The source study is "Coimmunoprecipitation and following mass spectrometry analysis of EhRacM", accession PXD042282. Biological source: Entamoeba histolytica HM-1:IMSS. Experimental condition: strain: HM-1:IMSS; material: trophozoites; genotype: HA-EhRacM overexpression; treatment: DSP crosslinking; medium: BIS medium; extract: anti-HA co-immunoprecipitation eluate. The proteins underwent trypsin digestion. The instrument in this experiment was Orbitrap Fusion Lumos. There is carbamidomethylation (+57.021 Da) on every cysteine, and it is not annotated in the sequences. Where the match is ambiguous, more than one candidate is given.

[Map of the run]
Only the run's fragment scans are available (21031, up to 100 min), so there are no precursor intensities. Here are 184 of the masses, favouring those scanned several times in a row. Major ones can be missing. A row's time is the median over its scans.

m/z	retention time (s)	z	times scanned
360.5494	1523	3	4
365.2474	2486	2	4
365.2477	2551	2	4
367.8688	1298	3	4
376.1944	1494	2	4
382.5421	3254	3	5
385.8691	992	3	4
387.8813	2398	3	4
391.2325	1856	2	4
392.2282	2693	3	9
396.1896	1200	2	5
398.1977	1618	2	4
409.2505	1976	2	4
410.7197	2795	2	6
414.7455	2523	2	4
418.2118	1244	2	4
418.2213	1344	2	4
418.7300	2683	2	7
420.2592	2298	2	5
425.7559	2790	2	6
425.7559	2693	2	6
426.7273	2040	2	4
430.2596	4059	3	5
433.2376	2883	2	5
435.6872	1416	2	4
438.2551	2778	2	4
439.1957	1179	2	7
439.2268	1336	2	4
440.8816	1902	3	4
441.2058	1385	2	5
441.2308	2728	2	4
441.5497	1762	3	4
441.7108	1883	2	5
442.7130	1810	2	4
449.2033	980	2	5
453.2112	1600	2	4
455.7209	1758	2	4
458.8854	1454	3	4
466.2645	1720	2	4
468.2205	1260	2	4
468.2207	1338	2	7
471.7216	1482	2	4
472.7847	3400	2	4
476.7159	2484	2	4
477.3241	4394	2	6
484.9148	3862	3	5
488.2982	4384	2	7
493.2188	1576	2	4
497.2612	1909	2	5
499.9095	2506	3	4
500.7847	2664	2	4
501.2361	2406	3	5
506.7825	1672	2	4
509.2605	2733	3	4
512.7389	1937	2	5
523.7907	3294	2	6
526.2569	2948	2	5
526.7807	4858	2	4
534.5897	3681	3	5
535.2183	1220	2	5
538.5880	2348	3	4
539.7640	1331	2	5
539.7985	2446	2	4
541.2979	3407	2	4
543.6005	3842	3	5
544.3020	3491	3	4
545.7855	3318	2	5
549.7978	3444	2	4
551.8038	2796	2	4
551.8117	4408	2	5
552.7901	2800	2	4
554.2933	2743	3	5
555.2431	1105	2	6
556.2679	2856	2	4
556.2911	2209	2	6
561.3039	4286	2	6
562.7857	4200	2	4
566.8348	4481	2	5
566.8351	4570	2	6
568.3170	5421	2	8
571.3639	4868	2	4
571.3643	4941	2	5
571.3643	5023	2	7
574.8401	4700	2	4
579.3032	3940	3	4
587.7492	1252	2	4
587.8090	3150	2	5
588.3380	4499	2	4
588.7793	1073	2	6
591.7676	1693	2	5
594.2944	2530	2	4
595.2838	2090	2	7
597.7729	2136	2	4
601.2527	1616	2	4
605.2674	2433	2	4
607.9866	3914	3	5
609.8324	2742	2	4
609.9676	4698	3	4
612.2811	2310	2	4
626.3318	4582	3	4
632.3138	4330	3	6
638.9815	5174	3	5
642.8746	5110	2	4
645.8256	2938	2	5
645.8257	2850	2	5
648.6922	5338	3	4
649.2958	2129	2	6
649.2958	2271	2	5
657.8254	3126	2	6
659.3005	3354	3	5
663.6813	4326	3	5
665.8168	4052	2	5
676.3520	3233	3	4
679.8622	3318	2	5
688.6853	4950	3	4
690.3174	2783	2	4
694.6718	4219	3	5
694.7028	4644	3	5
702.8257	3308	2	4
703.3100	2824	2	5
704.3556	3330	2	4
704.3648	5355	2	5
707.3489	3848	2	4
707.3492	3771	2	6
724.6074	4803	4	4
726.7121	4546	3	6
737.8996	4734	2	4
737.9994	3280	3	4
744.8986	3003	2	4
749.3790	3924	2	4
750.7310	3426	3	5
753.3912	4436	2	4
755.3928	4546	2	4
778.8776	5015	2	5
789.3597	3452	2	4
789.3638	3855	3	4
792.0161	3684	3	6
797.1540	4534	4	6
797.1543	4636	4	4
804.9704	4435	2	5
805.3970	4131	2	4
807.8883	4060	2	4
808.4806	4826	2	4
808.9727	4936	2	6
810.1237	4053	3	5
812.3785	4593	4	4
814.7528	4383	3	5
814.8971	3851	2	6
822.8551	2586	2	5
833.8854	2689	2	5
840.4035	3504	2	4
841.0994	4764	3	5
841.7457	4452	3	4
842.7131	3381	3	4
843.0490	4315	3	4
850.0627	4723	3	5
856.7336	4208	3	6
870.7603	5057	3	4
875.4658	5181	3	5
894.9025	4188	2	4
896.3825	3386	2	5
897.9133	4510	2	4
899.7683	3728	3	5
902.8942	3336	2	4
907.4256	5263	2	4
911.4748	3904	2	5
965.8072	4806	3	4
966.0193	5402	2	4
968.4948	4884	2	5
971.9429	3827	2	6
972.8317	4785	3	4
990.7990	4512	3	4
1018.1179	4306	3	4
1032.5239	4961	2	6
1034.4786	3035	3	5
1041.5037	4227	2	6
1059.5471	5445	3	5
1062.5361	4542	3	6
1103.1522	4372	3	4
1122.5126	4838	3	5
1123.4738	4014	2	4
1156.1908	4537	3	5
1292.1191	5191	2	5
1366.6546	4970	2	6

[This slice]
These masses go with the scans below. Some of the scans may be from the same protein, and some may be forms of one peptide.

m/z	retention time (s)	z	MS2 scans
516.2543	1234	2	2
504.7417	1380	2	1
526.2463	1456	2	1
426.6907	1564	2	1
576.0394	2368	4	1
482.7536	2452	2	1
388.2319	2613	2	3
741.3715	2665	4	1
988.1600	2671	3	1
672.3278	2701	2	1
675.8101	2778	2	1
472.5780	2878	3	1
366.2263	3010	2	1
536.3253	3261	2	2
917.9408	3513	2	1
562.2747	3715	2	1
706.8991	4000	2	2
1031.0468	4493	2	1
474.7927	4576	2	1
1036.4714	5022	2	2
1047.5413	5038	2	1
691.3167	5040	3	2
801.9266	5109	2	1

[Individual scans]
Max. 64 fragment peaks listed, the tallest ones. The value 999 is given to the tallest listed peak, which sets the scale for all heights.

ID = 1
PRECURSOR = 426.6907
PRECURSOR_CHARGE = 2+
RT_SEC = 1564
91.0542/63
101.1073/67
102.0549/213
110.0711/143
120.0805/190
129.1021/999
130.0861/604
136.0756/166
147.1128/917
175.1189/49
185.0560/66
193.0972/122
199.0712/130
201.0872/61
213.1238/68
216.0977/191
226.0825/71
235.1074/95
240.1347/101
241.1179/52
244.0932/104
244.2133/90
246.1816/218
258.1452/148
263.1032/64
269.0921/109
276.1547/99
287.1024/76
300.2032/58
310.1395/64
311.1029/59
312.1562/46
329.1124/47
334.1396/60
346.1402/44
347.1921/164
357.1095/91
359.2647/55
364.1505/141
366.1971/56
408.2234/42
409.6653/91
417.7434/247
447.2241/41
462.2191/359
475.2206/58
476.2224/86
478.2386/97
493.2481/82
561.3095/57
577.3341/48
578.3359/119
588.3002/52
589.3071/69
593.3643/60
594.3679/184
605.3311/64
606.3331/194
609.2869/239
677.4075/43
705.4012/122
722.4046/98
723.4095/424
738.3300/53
Candidate: NEFDAEK 0.99
Protein: Rab family GTPase (EHI_005460, A0A8U0WP83)
Ions assigned:
y1-H2O+ 129.1021
y1+ 147.1128
y1-NH3+ 130.0861
y4+ 462.2191
y5+ 609.2869
imm E 102.0549
a2+ 216.0977
imm F 120.0805
y3+ 347.1921
y2-H2O+ 258.1452
b2+ 244.0932
y2+ 276.1547
b2-H2O+ 226.0825
imm K 101.1073
FDA internal 334.1396
y6+ 738.3300
Likely interfering peptide: KEAYLVK/2 at m/z 425.76, with y2+ 246.1816, y3+ 359.2647, y5+ 593.3643, b5+ 605.3311, y6+ 722.4046

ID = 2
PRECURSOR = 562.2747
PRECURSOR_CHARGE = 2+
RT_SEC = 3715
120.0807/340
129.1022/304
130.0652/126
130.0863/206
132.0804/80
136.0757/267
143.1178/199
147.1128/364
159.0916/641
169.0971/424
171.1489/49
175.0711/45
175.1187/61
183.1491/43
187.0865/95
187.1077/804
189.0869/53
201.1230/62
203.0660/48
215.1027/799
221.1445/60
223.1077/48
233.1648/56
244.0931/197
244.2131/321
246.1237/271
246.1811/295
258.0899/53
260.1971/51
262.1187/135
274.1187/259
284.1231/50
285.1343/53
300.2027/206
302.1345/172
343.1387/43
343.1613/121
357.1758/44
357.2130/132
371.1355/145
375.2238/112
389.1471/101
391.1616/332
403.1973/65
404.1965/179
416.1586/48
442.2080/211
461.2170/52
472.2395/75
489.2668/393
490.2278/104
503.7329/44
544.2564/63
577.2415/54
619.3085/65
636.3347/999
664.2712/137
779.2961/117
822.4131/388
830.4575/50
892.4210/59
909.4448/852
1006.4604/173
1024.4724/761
Candidate: VDSWFNEVK 0.99
Protein: Rab family GTPase (EHI_153690, A0A8U0WNZ6)
Ions assigned:
y5+ 636.3347
y7+ 909.4448
a2+ 187.1077
b2+ 215.1027
y8+ 1024.4724
imm W 159.0916
y4+ 489.2668
y6+ 822.4131
y1+ 147.1128
imm F 120.0807
FNE internal 391.1616
y1-H2O+ 129.1022
y2+ 246.1811
SW-CO internal 246.1237
SW internal 274.1187
y1-NH3+ 130.0863
NE internal 244.0931
y8-H2O+ 1006.4604
b3+ 302.1345
DSW-H2O internal 371.1355
FN internal 262.1187
y3-H2O+ 357.2130
NEV internal 343.1613
y3+ 375.2238
FNEV internal 490.2278
DSW internal 389.1471
y4-NH3+ 472.2395
y5-NH3+ 619.3085
y6-NH3++ 403.1973
y7-NH3+ 892.4210
WFNE internal 577.2415
b3-H2O+ 284.1231
DS internal 203.0660
DS-CO internal 175.0711
y8-H2O++ 503.7329

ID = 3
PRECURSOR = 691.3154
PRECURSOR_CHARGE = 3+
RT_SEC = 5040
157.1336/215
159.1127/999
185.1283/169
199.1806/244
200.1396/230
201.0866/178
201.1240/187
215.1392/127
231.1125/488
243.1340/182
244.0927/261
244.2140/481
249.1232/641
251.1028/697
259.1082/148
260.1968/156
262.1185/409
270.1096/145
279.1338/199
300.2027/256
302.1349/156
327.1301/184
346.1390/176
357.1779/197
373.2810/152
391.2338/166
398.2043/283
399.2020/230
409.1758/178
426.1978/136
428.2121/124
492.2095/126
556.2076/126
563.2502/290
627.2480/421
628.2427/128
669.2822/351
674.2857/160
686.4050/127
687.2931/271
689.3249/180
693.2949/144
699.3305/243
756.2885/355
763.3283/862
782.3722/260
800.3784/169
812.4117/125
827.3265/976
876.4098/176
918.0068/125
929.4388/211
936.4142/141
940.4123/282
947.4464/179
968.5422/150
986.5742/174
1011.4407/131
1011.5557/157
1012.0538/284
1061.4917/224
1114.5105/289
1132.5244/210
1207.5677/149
Candidate: EGTGVNEIFNALAEAM(ox)M(ox)DK 0.99
Protein: Rab family GTPase (EHI_153690, A0A8U0WNZ6)
Ions assigned:
y7+ 827.3265
y7-CH4SO+ 763.3283
y5+ 627.2480
y6+ 756.2885
b7-H2O+ 669.2822
y10++ 563.2502
b11-H2O+ 1114.5105
y8+ 940.4123
b7+ 687.2931
b8-H2O+ 782.3722
b10+ 1061.4917
b9-H2O+ 929.4388
b11+ 1132.5244
NEI internal 357.1779
b4-H2O+ 327.1301
b9+ 947.4464
y3+ 409.1758
y8-CH4SO+ 876.4098
b8+ 800.3784
b3-H2O+ 270.1096
b5-H2O+ 426.1978
y9+ 1011.4407
y4-CH4SO+ 492.2095
y4+ 556.2076

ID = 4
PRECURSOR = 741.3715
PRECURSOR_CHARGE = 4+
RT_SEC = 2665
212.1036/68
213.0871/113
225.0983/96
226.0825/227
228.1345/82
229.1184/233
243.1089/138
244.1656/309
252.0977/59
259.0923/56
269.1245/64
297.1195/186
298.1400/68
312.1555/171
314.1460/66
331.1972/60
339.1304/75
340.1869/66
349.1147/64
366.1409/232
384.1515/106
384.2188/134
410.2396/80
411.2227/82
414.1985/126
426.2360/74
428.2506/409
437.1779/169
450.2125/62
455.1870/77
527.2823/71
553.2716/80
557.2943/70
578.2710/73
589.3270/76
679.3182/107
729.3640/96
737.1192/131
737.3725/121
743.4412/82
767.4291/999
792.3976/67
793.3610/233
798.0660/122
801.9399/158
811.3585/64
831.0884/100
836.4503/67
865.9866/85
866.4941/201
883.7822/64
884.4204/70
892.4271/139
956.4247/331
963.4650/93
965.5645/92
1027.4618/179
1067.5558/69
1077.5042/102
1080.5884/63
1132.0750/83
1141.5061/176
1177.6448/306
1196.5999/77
Candidate: QNASAVEESSNDKPAEKPDVVPIEPSPK 0.99
Protein: Rab family GTPase (EHI_005460, A0A8U0WP83)
Ions assigned:
y7+ 767.4291
y4+ 428.2506
y2+ 244.1656
y11+ 1177.6448
b2-NH3+ 226.0825
y8+ 866.4941
b3-NH3+ 297.1195
PDV internal 312.1555
y15++ 801.9399
b2+ 243.1089
y7++ 384.2188
prec-NH3++++ 737.1192
y22+++ 798.0660
prec-NH3++++ M+1 737.3725
PD internal 213.0871
b4-NH3+ 384.1515
y23+++ 831.0884
b2-H2O+ 225.0983
y9+ 965.5645
y16++ 865.9866
y21++ 1132.0750
y4-NH3+ 411.2227
b6-H2O+ 553.2716
y4-H2O+ 410.2396
b5-NH3+ 455.1870
y22++ 1196.5999
y11++ 589.3270
KPAE internal 426.2360
y5+ 557.2943
y20++ 1067.5558
PAE internal 298.1400
b3+ 314.1460
PIE internal 340.1869
y25+++ 883.7822
b8-H2O+ 811.3585
y10+ 1080.5884
y3+ 331.1972
EE internal 259.0923
Likely interfering peptide: IDINAYNTQQM(ox)R/2 at m/z 741.85, with b2+ 229.1184, y3+ 450.2125, b5+ 527.2823, y4+ 578.2710, y5+ 679.3182, y6+ 793.3610, y7+ 956.4247, y8+ 1027.4618, y9+ 1141.5061

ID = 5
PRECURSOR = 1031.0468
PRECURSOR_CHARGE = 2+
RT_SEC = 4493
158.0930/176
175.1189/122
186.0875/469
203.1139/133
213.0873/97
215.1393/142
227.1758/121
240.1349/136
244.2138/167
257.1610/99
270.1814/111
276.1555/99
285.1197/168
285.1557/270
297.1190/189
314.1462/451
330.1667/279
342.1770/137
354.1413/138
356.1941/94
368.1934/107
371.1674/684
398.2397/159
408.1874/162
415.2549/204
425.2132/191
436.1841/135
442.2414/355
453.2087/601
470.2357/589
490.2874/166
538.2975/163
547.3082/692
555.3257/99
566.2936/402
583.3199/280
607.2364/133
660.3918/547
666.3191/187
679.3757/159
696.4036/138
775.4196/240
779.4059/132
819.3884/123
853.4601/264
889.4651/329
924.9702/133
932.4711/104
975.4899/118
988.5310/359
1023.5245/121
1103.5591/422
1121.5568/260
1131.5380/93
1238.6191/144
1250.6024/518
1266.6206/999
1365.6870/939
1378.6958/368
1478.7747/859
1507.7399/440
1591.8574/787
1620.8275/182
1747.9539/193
Candidate: NAQGVIIVYDVNDIGTLEK 0.99
Protein: Rab family GTPase (EHI_153690, A0A8U0WNZ6)
Ions assigned:
y11+ 1266.6206
y12+ 1365.6870
y13+ 1478.7747
y14+ 1591.8574
y5+ 547.3082
b4+ 371.1674
b5-NH3+ 453.2087
b5+ 470.2357
y6+ 660.3918
b2+ 186.0875
b3+ 314.1462
y10+ 1103.5591
b6-NH3+ 566.2936
y9+ 988.5310
a5+ 442.2414
y8+ 889.4651
b6+ 583.3199
QGV internal 285.1557
y7+ 775.4196
y16+ 1747.9539
b3-NH3+ 297.1190
a2+ 158.0930
y4+ 490.2874
b7-NH3+ 679.3757
QGVI internal 398.2397
TL internal 215.1393
b4-NH3+ 354.1413
b7+ 696.4036
II internal 227.1758
GVI internal 270.1814
y2+ 276.1555
a6+ 555.3257
AQGV internal 356.1941

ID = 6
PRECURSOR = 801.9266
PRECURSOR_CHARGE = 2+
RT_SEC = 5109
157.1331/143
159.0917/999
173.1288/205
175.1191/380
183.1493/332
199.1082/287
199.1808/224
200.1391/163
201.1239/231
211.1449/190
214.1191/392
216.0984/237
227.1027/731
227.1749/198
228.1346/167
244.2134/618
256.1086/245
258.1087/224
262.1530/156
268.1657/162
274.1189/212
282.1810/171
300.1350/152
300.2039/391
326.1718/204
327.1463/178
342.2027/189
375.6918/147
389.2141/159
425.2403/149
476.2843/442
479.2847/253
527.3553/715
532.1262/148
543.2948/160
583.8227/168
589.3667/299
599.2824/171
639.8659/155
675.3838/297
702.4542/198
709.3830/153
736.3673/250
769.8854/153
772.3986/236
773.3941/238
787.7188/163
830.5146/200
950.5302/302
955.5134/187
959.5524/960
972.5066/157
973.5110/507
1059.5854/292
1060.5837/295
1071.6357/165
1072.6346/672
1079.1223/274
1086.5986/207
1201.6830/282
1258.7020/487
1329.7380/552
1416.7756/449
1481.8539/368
Candidate: WSAGEIEQLITLSR 0.99
Protein: Pumilio family RNA-binding protein (EHI_104410, C4LZ52)
Ions assigned:
imm W 159.0917
y8+ 959.5524
y9+ 1072.6346
y12+ 1329.7380
y11+ 1258.7020
y13+ 1416.7756
y4+ 476.2843
y1+ 175.1191
y5+ 589.3667
y10+ 1201.6830
b2-H2O+ 256.1086
SAG internal 216.0984
AGE internal 258.1087
b2+ 274.1189
y7+ 830.5146
y6+ 702.4542
b3-H2O+ 327.1463
y2+ 262.1530

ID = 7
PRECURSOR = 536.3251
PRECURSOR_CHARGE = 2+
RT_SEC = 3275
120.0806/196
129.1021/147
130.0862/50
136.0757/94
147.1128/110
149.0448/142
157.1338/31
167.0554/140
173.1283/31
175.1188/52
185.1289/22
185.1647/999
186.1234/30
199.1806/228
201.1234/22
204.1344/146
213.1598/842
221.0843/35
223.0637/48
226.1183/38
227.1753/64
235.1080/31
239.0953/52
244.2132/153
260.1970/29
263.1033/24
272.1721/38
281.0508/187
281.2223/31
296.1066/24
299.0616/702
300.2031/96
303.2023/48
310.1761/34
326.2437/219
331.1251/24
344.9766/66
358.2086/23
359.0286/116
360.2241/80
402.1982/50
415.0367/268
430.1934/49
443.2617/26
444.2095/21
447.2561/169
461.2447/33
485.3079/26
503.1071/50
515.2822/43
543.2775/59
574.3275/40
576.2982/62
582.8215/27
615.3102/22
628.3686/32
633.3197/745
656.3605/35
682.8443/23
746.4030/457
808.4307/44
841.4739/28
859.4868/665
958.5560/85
Candidate: LVIIGESGVGK 0.50 / IVLIGESGVGK 0.50
The sequence fits with Ile and with Leu.
Protein: Rab family GTPase (EHI_005460, A0A8U0WP83)
Ions assigned (first sequence):
a2+ 185.1647
b2+ 213.1598
y7+ 633.3197
y9+ 859.4868
y8+ 746.4030
II-CO internal 199.1806
b3+ 326.2437
y5+ 447.2561
y1-H2O+ 129.1021
y2+ 204.1344
y1+ 147.1128
y10+ 958.5560
y4+ 360.2241
II internal 227.1753
y6+ 576.2982
y1-NH3+ 130.0862
y3+ 303.2023
y2-H2O+ 186.1234
y9-H2O+ 841.4739
GESG internal 331.1251
y7-H2O+ 615.3102

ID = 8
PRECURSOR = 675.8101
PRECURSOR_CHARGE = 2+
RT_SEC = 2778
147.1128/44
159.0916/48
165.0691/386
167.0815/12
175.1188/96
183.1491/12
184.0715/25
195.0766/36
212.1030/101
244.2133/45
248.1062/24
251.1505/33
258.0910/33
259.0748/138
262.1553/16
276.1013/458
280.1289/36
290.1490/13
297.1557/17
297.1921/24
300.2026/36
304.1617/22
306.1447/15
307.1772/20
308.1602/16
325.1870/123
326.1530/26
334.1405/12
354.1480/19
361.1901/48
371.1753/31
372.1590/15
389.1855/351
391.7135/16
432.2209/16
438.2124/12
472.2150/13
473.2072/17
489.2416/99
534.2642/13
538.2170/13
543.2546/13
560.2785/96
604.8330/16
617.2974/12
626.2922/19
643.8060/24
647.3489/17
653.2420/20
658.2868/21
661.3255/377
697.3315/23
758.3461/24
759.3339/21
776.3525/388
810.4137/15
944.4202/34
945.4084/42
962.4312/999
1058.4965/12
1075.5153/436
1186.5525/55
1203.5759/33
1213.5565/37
Candidate: M(ox)QIWDTAGQER 0.99
Protein: Rab family GTPase (EHI_153690, A0A8U0WNZ6)
Ions assigned:
y8+ 962.4312
b2+ 276.1013
y9+ 1075.5153
y7+ 776.3525
y6+ 661.3255
b3+ 389.1855
b2-NH3+ 259.0748
b3-CH4SO+ 325.1870
b2-CH4SO+ 212.1030
y4+ 489.2416
y1+ 175.1188
y5+ 560.2785
y10-NH3+ 1186.5525
a3+ 361.1901
imm W 159.0916
y8-NH3+ 945.4084
y8-H2O+ 944.4202
b2-H2O+ 258.0910
y10+ 1203.5759
b3-H2O+ 371.1753
a2+ 248.1062
prec-CH4SO++ 643.8060
y7-H2O+ 758.3461
y2+ 304.1617
y7-NH3+ 759.3339
b5-CH4SO+ 626.2922
y8-NH3++ 473.2072
y3+ 432.2209
b3-NH3+ 372.1590
y4-NH3+ 472.2150
y5-NH3+ 543.2546
y9-NH3+ 1058.4965

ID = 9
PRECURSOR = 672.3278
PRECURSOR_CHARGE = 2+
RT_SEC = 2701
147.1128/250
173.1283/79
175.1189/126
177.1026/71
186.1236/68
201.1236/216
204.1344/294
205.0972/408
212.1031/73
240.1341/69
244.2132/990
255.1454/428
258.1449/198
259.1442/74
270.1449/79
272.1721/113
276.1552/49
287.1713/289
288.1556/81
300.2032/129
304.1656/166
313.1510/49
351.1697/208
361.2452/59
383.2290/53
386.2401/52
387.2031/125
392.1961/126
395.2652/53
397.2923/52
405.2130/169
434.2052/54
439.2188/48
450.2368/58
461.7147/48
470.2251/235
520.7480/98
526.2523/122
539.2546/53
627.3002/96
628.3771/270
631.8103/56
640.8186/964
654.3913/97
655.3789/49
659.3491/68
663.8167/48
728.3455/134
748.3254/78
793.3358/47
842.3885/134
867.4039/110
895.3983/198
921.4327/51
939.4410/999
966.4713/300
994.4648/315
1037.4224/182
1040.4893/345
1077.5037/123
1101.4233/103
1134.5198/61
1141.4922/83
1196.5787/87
Candidate: FGVTPNTTSYEK 0.99
Protein: Eukaryotic translation initiation factor 4E, putative (EHI_013220, C4LX88)
Ions assigned:
y8+ 939.4410
b2+ 205.0972
y9+ 1040.4893
y1+ 147.1128
y8++ 470.2251
y2-H2O+ 258.1449
b4+ 405.2130
b3+ 304.1656
y6+ 728.3455
y7+ 842.3885
b4-H2O+ 387.2031
y4+ 526.2523
y9++ 520.7480
y5+ 627.3002
y11+ 1196.5787
a2+ 177.1026
y8-H2O+ 921.4327
TPN internal 313.1510
y2+ 276.1552
y3+ 439.2188
prec-NH3++ 663.8167
y8-NH3++ 461.7147

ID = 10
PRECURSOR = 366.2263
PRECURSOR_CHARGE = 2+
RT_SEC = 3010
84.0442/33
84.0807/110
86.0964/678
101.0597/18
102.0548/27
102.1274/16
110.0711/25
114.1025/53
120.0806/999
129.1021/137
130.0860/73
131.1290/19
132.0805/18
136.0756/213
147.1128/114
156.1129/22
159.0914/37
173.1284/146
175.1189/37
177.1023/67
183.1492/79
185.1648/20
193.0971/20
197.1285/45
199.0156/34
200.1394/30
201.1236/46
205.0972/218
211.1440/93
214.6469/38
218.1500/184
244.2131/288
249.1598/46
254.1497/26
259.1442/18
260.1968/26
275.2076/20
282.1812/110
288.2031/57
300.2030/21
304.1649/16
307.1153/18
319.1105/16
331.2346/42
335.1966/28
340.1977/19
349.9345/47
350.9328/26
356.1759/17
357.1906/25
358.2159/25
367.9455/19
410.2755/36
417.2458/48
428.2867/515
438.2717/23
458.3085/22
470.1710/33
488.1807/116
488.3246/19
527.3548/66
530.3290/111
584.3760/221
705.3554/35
Candidate: FGVPLAK 0.99
Protein: Eukaryotic translation initiation factor 4E, putative (EHI_013220, C4LX88)
Ions assigned:
imm F 120.0806
imm L/I 86.0964
y4+ 428.2867
y6+ 584.3760
b2+ 205.0972
y2+ 218.1500
y1-H2O+ 129.1021
y1+ 147.1128
PLA internal 282.1812
imm K-NH3 84.0807
PL internal 211.1440
PL-CO internal 183.1492
y1-NH3+ 130.0860
a2+ 177.1023
y5+ 527.3548
y2-NH3+ 201.1236
VP internal 197.1285
y3+ 331.2346
y4++ 214.6469
y4-H2O+ 410.2755
y2-H2O+ 200.1394
GVP internal 254.1497
b3+ 304.1649

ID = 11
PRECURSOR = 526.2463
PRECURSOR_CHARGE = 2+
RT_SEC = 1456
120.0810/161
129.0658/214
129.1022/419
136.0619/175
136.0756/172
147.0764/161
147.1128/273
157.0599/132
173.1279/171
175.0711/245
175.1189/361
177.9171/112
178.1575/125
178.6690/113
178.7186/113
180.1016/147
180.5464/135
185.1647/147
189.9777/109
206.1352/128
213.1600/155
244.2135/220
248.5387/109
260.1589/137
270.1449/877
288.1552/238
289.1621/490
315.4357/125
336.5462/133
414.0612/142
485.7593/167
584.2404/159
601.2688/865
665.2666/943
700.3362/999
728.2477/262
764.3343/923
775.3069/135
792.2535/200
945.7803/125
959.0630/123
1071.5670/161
Candidate: SSIVNM(ox)DNR 0.99
Protein: Uncharacterized protein (EHI_075170, C4MA73)
Ions assigned:
y6-CH4SO+ 700.3362
y5+ 665.2666
y6+ 764.3343
b3-H2O+ 270.1449
y5-CH4SO+ 601.2688
y2+ 289.1621
y1+ 175.1189
b2+ 175.0711
b3+ 288.1552
a2+ 147.0764
a3+ 260.1589
b2-H2O+ 157.0599

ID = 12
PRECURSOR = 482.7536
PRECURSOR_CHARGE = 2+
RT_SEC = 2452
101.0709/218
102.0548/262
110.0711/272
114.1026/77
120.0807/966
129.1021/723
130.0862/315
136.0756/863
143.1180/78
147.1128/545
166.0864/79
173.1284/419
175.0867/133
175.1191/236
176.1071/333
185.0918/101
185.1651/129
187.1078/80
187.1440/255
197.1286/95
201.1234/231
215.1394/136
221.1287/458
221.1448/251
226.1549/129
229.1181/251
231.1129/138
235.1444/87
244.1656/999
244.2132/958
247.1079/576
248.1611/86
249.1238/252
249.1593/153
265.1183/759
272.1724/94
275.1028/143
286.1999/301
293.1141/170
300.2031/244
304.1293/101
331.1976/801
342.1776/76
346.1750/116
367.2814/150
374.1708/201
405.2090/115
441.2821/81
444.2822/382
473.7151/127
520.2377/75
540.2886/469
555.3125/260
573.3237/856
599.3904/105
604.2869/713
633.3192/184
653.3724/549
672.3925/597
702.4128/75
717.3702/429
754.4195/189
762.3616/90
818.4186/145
Candidate: EYVEISPK 0.99
Protein: Eukaryotic translation initiation factor 4E, putative (EHI_013220, C4LX88)
Ions assigned:
y2+ 244.1656
imm Y 136.0756
y5+ 573.3237
y3+ 331.1976
a2+ 265.1183
y1-H2O+ 129.1021
y6+ 672.3925
y1+ 147.1128
y4+ 444.2822
y1-NH3+ 130.0862
a1+ 102.0548
y5-H2O+ 555.3125
b3-H2O+ 374.1708
b2+ 293.1141
b2-H2O+ 275.1028
y2-H2O+ 226.1549

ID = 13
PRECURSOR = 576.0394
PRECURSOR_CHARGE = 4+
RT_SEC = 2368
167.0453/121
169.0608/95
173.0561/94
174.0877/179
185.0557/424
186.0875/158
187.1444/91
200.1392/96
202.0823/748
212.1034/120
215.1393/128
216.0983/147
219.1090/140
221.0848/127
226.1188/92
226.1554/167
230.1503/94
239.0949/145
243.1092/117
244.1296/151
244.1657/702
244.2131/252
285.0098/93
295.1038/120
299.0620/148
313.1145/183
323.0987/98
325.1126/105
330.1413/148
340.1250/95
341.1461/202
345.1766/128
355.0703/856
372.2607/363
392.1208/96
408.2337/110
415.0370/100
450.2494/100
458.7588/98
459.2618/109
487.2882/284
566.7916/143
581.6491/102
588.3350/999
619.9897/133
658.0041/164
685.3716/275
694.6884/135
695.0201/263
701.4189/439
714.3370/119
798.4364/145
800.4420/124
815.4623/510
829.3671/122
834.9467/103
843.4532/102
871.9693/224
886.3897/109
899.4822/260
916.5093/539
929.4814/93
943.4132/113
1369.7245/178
Candidate: SNQGGN(deam)GSTKPNELTNLTDKPK 0.98
Protein: Rab family GTPase (EHI_153690, A0A8U0WNZ6)
Ions assigned:
y5+ 588.3350
b2+ 202.0823
y2+ 244.1657
y8+ 916.5093
y7+ 815.4623
y6+ 701.4189
b2-NH3+ 185.0557
y3+ 372.2607
y4+ 487.2882
y12++ 685.3716
y8-NH3+ 899.4822
y16++ 871.9693
PNE internal 341.1461
b3-NH3+ 313.1145
a2+ 174.0877
y12+ 1369.7245
y2-H2O+ 226.1554
y19+++ 658.0041
QG internal 186.0875
DK internal 244.1296
b3+ 330.1413
TN internal 216.0983
y7-NH3+ 798.4364
y17+++ 619.9897
LT internal 215.1393
TDK internal 345.1766
PN internal 212.1034
NQ internal 243.1092
y7++ 408.2337
y8++ M+1 459.2618
y15-NH3++ 834.9467
y15++ 843.4532
y16+++ 581.6491
y8-NH3++ 450.2494
y8++ 458.7588
GN(deam) internal 173.0561
TK internal 230.1503
y17++ 929.4814
LT-CO internal 187.1444

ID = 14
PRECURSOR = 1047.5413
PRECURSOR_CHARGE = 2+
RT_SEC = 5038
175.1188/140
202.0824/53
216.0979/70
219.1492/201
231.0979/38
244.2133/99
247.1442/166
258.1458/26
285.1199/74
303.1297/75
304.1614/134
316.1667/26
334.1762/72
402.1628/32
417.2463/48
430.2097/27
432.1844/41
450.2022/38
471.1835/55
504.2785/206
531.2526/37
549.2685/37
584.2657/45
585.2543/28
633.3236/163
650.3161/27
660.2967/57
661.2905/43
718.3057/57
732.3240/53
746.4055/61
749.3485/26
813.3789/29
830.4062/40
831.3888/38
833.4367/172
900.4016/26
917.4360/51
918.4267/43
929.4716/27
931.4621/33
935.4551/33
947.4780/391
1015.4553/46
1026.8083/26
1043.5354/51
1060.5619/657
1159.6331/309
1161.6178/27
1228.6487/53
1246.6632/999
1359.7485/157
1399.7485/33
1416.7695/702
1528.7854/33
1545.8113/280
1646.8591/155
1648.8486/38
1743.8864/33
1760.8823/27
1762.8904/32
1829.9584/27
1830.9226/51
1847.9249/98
Candidate: VFSNTEGLSVLNSIESIER 0.99
Protein: Uncharacterized protein (EHI_075170, C4MA73)
Ions assigned:
y11+ 1246.6632
y13+ 1416.7695
y9+ 1060.5619
y8+ 947.4780
y10+ 1159.6331
y14+ 1545.8113
y4+ 504.2785
a2+ 219.1492
y7+ 833.4367
b2+ 247.1442
y5+ 633.3236
y12+ 1359.7485
y15+ 1646.8591
y1+ 175.1188
y2+ 304.1614
y17+ 1847.9249
SNT internal 303.1297
SNT-H2O internal 285.1199
b3+ 334.1762
NT internal 216.0979
y6+ 746.4055
b6-H2O+ 660.2967
b7-NH3+ 718.3057
y11-H2O+ 1228.6487
SN internal 202.0824
y9-NH3+ 1043.5354
y17-NH3+ 1830.9226
b9-H2O+ 917.4360
y3+ 417.2463
b9-NH3+ 918.4267
b8-H2O+ 830.4062
TE internal 231.0979
b8-NH3+ 831.3888
b5-H2O+ 531.2526
b5+ 549.2685
b9+ 935.4551
y16-NH3+ 1743.8864
y14-NH3+ 1528.7854
y13-NH3+ 1399.7485
NTEG internal 402.1628
b4-H2O+ 430.2097
y8-H2O+ 929.4716
GLS internal 258.1458
b3-H2O+ 316.1667

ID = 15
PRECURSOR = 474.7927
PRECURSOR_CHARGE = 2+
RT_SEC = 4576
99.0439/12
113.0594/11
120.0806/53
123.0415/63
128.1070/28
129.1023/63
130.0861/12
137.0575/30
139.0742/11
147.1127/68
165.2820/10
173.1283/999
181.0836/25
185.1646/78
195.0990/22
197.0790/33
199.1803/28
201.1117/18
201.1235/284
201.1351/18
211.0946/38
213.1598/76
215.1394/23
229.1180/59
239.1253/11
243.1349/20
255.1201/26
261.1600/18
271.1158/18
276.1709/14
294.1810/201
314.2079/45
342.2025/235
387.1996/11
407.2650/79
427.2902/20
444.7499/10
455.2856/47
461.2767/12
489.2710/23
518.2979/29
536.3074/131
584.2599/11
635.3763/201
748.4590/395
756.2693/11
Candidate: SLLVEIFK 0.99
Protein: Rab family GTPase (EHI_005460, A0A8U0WP83)
Ions assigned:
a2+ 173.1283
y6+ 748.4590
b2+ 201.1235
LVE internal 342.2025
y2+ 294.1810
y5+ 635.3763
y4+ 536.3074
y3+ 407.2650
LV-CO internal 185.1646
LV internal 213.1598
y1+ 147.1127
y1-H2O+ 129.1023
VE internal 229.1180
imm F 120.0806
LLVE internal 455.2856
b3+ 314.2079
y4-H2O+ 518.2979
VEIF internal 489.2710
EI-CO internal 215.1394
EI internal 243.1349
IF internal 261.1600
y2-H2O+ 276.1709
y1-NH3+ 130.0861

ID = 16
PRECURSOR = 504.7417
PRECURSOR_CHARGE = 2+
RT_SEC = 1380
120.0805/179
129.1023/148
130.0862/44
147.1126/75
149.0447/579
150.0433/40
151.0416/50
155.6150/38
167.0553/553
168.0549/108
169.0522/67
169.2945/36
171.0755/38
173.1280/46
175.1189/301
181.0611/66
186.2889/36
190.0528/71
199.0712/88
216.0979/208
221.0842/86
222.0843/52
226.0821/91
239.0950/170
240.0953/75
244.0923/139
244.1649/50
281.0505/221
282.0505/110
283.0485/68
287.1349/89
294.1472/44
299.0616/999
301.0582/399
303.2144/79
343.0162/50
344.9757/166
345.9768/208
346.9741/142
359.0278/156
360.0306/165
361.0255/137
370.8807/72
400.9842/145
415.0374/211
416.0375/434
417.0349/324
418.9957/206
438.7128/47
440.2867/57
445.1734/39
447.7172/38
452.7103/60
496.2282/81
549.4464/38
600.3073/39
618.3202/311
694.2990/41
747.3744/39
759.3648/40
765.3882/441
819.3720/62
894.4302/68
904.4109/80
Compared with scan 1, this peptide measures about 156.10 Da heavier. The peaks in common include scan 1's b2+. Shifted by that mass: scan 1's y1+ to 303.2144 (y2+ here), y4+ to 618.3202 (y5+ here), y5+ to 765.3882 (y6+ here), y6+ to 894.4302 (y7+ here).
Candidate: NEFDAEKR 0.98
Protein: Rab family GTPase (EHI_005460, A0A8U0WP83)
Ions assigned:
y6+ 765.3882
y5+ 618.3202
y1+ 175.1189
a2+ 216.0979
imm F 120.0805
b2+ 244.0923
b2-H2O+ 226.0821
prec-NH3++ 496.2282
y2+ 303.2144
y7+ 894.4302
y7-H2O++ 438.7128
y5-H2O+ 600.3073
y6-H2O+ 747.3744
y7++ 447.7172

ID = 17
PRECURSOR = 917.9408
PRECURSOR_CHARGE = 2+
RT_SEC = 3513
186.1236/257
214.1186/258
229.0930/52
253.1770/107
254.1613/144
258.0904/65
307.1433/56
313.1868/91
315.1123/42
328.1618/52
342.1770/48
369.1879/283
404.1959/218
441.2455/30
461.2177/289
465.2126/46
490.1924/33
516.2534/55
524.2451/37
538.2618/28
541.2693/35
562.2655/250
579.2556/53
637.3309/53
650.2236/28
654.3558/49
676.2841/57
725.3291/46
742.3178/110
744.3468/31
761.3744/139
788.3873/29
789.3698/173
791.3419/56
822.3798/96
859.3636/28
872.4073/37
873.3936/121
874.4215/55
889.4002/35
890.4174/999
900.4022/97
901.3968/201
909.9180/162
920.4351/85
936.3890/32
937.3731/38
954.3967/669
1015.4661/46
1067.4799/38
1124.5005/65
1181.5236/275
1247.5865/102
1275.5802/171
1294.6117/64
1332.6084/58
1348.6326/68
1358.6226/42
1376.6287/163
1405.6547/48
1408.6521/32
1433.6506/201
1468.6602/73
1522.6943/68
Candidate: NVVNNLGGIPDYNCSAK 0.99
Protein: Rab family GTPase (EHI_153690, A0A8U0WNZ6)
Ions assigned:
y8+ 954.3967
y11+ 1181.5236
b2+ 214.1186
a2+ 186.1236
y6+ 742.3178
b3+ 313.1868
y14+ 1522.6943
y10+ 1124.5005
y12+ 1294.6117
y5+ 579.2556
b6-NH3+ 637.3309
VNN internal 328.1618
b6+ 654.3558
NNL internal 342.1770
y4+ 465.2126
y9+ 1067.4799
y8-NH3+ 937.3731
b5-NH3+ 524.2451
b5+ 541.2693
PDYN internal 490.1924
y8-H2O+ 936.3890
y13+ 1408.6521
VNNL internal 441.2455
PDYNC internal 650.2236

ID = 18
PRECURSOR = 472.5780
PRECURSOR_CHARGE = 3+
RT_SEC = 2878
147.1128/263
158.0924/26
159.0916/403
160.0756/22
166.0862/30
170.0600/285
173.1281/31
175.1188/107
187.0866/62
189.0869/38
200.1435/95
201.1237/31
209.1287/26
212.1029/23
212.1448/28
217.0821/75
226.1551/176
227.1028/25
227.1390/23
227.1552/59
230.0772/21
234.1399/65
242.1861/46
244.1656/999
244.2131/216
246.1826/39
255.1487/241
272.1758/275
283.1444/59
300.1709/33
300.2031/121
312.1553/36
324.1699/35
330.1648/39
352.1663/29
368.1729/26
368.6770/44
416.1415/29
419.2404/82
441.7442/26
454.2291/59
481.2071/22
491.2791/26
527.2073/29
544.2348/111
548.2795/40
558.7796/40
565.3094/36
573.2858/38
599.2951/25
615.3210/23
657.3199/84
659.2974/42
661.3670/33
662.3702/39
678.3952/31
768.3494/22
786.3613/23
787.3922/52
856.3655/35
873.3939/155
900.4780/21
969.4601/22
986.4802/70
Candidate: WLSELKDNADPK 0.99
Protein: Rab family GTPase (EHI_005460, A0A8U0WP83)
Ions assigned:
y2+ 244.1656
imm W 159.0916
a2+ 272.1758
y1+ 147.1128
y2-H2O+ 226.1551
SE internal 217.0821
y7+ 787.3922
LK internal 242.1861
y6+ 659.2974
y10++ 558.7796
LSE internal 330.1648
SE-CO internal 189.0869
LSE-H2O internal 312.1553
b2+ 300.1709
LS-CO internal 173.1281
LS internal 201.1237
DNAD internal 416.1415
y2-NH3+ 227.1390
y11++ 615.3210
b8-NH3+ 969.4601
y8+ 900.4780
DN internal 230.0772

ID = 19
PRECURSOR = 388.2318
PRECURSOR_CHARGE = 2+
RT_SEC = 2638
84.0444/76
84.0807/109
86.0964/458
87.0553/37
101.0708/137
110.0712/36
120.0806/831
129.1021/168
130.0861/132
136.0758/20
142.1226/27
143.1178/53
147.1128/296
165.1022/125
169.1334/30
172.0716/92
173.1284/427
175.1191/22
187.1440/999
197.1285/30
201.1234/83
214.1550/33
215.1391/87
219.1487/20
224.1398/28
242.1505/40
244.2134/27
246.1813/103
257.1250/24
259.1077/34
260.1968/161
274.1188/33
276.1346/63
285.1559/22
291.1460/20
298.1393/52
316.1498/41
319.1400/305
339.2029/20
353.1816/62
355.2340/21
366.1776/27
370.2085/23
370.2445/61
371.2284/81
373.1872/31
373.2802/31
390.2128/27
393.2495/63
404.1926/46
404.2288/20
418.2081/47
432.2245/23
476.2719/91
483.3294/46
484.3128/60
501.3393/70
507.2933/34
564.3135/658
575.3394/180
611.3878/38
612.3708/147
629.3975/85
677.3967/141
Candidate: SLVSEIK 0.45
Protein: Eukaryotic translation initiation factor 4E, putative (EHI_013220, C4LX88), if the peptide is right
Ions assigned:
imm L/I 86.0964
a2+ 173.1284
y1+ 147.1128
y5+ 575.3394
y1-H2O+ 129.1021
y2+ 260.1968
y1-NH3+ 130.0861
imm K-NH3 84.0807
y4+ 476.2719
b2+ 201.1234
y3-H2O+ 371.2284
imm E-H2O 84.0444
VSE-H2O internal 298.1393
VSE internal 316.1498

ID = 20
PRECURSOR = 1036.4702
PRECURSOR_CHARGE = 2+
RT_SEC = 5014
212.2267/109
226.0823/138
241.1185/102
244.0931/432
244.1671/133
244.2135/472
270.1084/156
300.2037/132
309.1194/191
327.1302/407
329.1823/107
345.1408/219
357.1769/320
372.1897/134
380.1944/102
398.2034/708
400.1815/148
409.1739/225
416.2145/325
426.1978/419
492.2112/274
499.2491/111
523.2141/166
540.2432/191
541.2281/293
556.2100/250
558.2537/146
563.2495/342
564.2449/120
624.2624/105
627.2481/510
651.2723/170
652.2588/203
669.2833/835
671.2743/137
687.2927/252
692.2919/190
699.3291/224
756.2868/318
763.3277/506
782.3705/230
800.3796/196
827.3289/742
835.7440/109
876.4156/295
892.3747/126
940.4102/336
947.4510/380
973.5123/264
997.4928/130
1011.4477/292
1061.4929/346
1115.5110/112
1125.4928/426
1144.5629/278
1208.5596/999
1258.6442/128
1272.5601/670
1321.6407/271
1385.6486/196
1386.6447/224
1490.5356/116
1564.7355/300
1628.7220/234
Same neutral mass as scan 3, in a different charge state and at about the same time. Recurring here: that scan's y3+, y4+, y5+, y6+, y7+, y8+, y9+ and y10++.
Candidate: EGTGVNEIFNALAEAM(ox)M(ox)DK 0.99
Protein: Rab family GTPase (EHI_153690, A0A8U0WNZ6)
Ions assigned:
y11-CH4SO+ 1208.5596
b7-H2O+ 669.2833
y7+ 827.3289
y11+ 1272.5601
y5+ 627.2481
y7-CH4SO+ 763.3277
NE internal 244.0931
y10+ 1125.4928
b5-H2O+ 426.1978
b4-H2O+ 327.1302
b9+ 947.4510
b10+ 1061.4929
y10++ 563.2495
y8+ 940.4102
NEI internal 357.1769
y6+ 756.2868
y14-CH4SO+ 1564.7355
y8-CH4SO+ 876.4156
b6-NH3+ 541.2281
y9+ 1011.4477
y4-CH4SO+ 492.2112
y12-CH4SO+ 1321.6407
b7+ 687.2927
y4+ 556.2100
y14+ 1628.7220
b8-H2O+ 782.3705
y3+ 409.1739
y12+ M+1 1386.6447
b4+ 345.1408
y12+ 1385.6486
b8+ 800.3796
b6-H2O+ 540.2432
y6-CH4SO+ 692.2919
b3-H2O+ 270.1084
GVNE internal 400.1815
b6+ 558.2537
NE-H2O internal 226.0823
TGVN internal 372.1897
b11-NH3+ 1115.5110

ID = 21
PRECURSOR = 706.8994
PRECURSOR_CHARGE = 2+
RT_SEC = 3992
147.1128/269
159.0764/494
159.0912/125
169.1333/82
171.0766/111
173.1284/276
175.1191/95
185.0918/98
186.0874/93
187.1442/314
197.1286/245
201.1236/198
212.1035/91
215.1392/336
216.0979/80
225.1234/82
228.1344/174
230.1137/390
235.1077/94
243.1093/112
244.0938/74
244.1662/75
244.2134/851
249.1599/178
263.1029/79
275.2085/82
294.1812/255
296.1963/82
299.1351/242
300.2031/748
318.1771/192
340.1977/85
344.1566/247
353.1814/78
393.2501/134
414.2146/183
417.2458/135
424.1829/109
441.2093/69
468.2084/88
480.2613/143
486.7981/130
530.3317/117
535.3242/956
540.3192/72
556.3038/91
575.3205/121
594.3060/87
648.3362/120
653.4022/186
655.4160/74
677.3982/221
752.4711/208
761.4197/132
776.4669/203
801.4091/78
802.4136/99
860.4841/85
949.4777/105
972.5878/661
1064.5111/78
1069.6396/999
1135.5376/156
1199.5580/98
Candidate: TGANPPVVFLVGNK 0.99
Protein: Rab family GTPase (EHI_153690, A0A8U0WNZ6)
Ions assigned:
y10+ 1069.6396
y10++ 535.3242
y9+ 972.5878
b2+ 159.0764
b3+ 230.1137
y1+ 147.1128
PPV internal 294.1812
b4+ 344.1566
PV internal 197.1286
y6+ 677.3982
y7+ 776.4669
y3+ 318.1771
PPVVFL internal 653.4022
y4+ 417.2458
PPVV internal 393.2501
y9++ 486.7981
y5+ 530.3317
GAN internal 243.1093
b5-NH3+ 424.1829
AN internal 186.0874
b3-H2O+ 212.1035
PVV internal 296.1963
PV-CO internal 169.1333
PVVFLV internal 655.4160
PPVVF internal 540.3192
b5+ 441.2093

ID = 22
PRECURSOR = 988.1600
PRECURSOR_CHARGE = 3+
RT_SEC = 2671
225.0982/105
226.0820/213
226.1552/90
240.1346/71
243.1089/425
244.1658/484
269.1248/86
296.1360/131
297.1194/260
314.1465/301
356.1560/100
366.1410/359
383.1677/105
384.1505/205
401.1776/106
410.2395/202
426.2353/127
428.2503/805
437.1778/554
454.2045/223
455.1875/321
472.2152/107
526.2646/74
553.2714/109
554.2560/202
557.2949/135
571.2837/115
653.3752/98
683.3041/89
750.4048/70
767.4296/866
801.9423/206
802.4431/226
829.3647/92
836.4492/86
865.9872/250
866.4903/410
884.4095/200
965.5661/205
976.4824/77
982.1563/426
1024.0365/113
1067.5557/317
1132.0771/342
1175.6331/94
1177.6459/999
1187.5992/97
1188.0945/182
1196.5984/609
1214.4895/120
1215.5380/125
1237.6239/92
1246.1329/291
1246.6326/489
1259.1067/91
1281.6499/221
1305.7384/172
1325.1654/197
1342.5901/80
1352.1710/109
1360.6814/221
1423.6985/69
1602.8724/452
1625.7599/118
The same neutral mass as scan 4, in a different charge state and at about the same time. Shared peaks include that scan's y8+, y9+, y11+, y15++, y16++, y20++, y21++ and y22++.
Candidate: QNASAVEESSNDKPAEKPDVVPIEPSPK 0.99
Protein: Rab family GTPase (EHI_005460, A0A8U0WP83)
Ions assigned:
y11+ 1177.6459
y7+ 767.4296
y4+ 428.2503
y22++ 1196.5984
y23++ M+1 1246.6326
y2+ 244.1658
y15+ 1602.8724
prec-H2O+++ 982.1563
b2+ 243.1089
y8+ 866.4903
y21++ 1132.0771
b5-NH3+ 455.1875
y20++ 1067.5557
b3+ 314.1465
y23++ 1246.1329
b3-NH3+ 297.1194
y16++ 865.9872
y15++ M+1 802.4431
b5-H2O+ 454.2045
y26++ 1360.6814
y24++ 1281.6499
b2-NH3+ 226.0820
y15++ 801.9423
b4-NH3+ 384.1505
y9+ 965.5661
y4-H2O+ 410.2395
b6-NH3+ 554.2560
b17-H2O++ 884.4095
y25++ 1325.1654
y22-NH3++ 1188.0945
y12+ 1305.7384
y5+ 557.2949
b3-H2O+ 296.1360
KPAE internal 426.2353
b12-H2O+ 1214.4895
b6+ 571.2837
y19++ 1024.0365
y26-NH3++ 1352.1710
b6-H2O+ 553.2714
b5+ 472.2152
b4+ 401.1776
b4-H2O+ 383.1677
b2-H2O+ 225.0982
y12++ 653.3752
y22-H2O++ 1187.5992
b8+ 829.3647
y23-NH3++ 1237.6239
b24-H2O++ 1259.1067
y2-H2O+ 226.1552
b7-NH3+ 683.3041
b13-H2O+ 1342.5901
y7-NH3+ 750.4048

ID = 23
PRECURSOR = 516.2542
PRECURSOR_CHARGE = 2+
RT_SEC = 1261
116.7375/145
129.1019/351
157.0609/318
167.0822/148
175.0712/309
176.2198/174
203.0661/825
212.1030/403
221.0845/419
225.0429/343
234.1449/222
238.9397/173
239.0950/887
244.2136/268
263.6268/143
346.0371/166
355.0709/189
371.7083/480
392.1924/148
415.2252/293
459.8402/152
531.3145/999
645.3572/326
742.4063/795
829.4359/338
Candidate: SDSPNPTVSK 0.99
Protein: Rab family GTPase (EHI_153690, A0A8U0WNZ6)
Ions assigned:
y5+ 531.3145
b2+ 203.0661
y7+ 742.4063
y7++ 371.7083
PN internal 212.1030
y1-H2O+ 129.1019
y8+ 829.4359
y6+ 645.3572
a2+ 175.0712
y8++ 415.2252
y2+ 234.1449

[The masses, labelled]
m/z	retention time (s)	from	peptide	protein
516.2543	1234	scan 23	SDSPNPTVSK	Rab family GTPase (A0A8U0WNZ6)
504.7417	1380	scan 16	NEFDAEKR	Rab family GTPase (A0A8U0WP83)
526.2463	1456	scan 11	SSIVNM(ox)DNR	Uncharacterized protein (C4MA73)
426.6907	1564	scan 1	NEFDAEK	Rab family GTPase (A0A8U0WP83)
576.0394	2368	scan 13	SNQGGN(deam)GSTKPNELTNLTDKPK	Rab family GTPase (A0A8U0WNZ6)
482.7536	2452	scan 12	EYVEISPK	Eukaryotic translation initiation factor 4E, putative (C4LX88)
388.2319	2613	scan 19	SLVSEIK (only a guess)	Eukaryotic translation initiation factor 4E, putative (C4LX88), if the peptide is right
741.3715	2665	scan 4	QNASAVEESSNDKPAEKPDVVPIEPSPK	Rab family GTPase (A0A8U0WP83)
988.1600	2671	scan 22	QNASAVEESSNDKPAEKPDVVPIEPSPK	Rab family GTPase (A0A8U0WP83)
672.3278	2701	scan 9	FGVTPNTTSYEK	Eukaryotic translation initiation factor 4E, putative (C4LX88)
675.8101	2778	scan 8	M(ox)QIWDTAGQER	Rab family GTPase (A0A8U0WNZ6)
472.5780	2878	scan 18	WLSELKDNADPK	Rab family GTPase (A0A8U0WP83)
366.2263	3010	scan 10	FGVPLAK	Eukaryotic translation initiation factor 4E, putative (C4LX88)
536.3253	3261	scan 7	LVIIGESGVGK (I or L uncertain)	Rab family GTPase (A0A8U0WP83)
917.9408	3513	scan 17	NVVNNLGGIPDYNCSAK	Rab family GTPase (A0A8U0WNZ6)
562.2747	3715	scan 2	VDSWFNEVK	Rab family GTPase (A0A8U0WNZ6)
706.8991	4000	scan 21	TGANPPVVFLVGNK	Rab family GTPase (A0A8U0WNZ6)
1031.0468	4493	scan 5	NAQGVIIVYDVNDIGTLEK	Rab family GTPase (A0A8U0WNZ6)
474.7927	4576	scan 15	SLLVEIFK	Rab family GTPase (A0A8U0WP83)
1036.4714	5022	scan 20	EGTGVNEIFNALAEAM(ox)M(ox)DK	Rab family GTPase (A0A8U0WNZ6)
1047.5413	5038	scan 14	VFSNTEGLSVLNSIESIER	Uncharacterized protein (C4MA73)
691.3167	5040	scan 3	EGTGVNEIFNALAEAM(ox)M(ox)DK	Rab family GTPase (A0A8U0WNZ6)
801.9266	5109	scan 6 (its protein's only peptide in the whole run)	WSAGEIEQLITLSR	Pumilio family RNA-binding protein (C4LZ52) (rests on one peptide)

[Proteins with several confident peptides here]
- Scans 1, 4, 7, 15, 16, 18 and 22: 6 peptides of Rab family GTPase (EHI_005460, A0A8U0WP83). These scans cover residues 12-22, 32-39, 103-114 and 165-200 of its 207 residues.
- Scans 2, 3, 5, 8, 13, 17, 20, 21 and 23: 8 peptides of Rab family GTPase (EHI_153690, A0A8U0WNZ6). These scans cover residues 61-71, 82-109, 112-135 and 140-197 of its 204 residues.
- Scans 9, 10 and 12: 3 peptides of Eukaryotic translation initiation factor 4E, putative (EHI_013220, C4LX88). These scans cover residues 76-87, 93-99 and 155-162 of its 178 residues. Scan 19 may belong here too.
- Scans 11 and 14: 2 peptides of Uncharacterized protein (EHI_075170, C4MA73). These scans cover residues 50-68 and 173-181 of its 570 residues.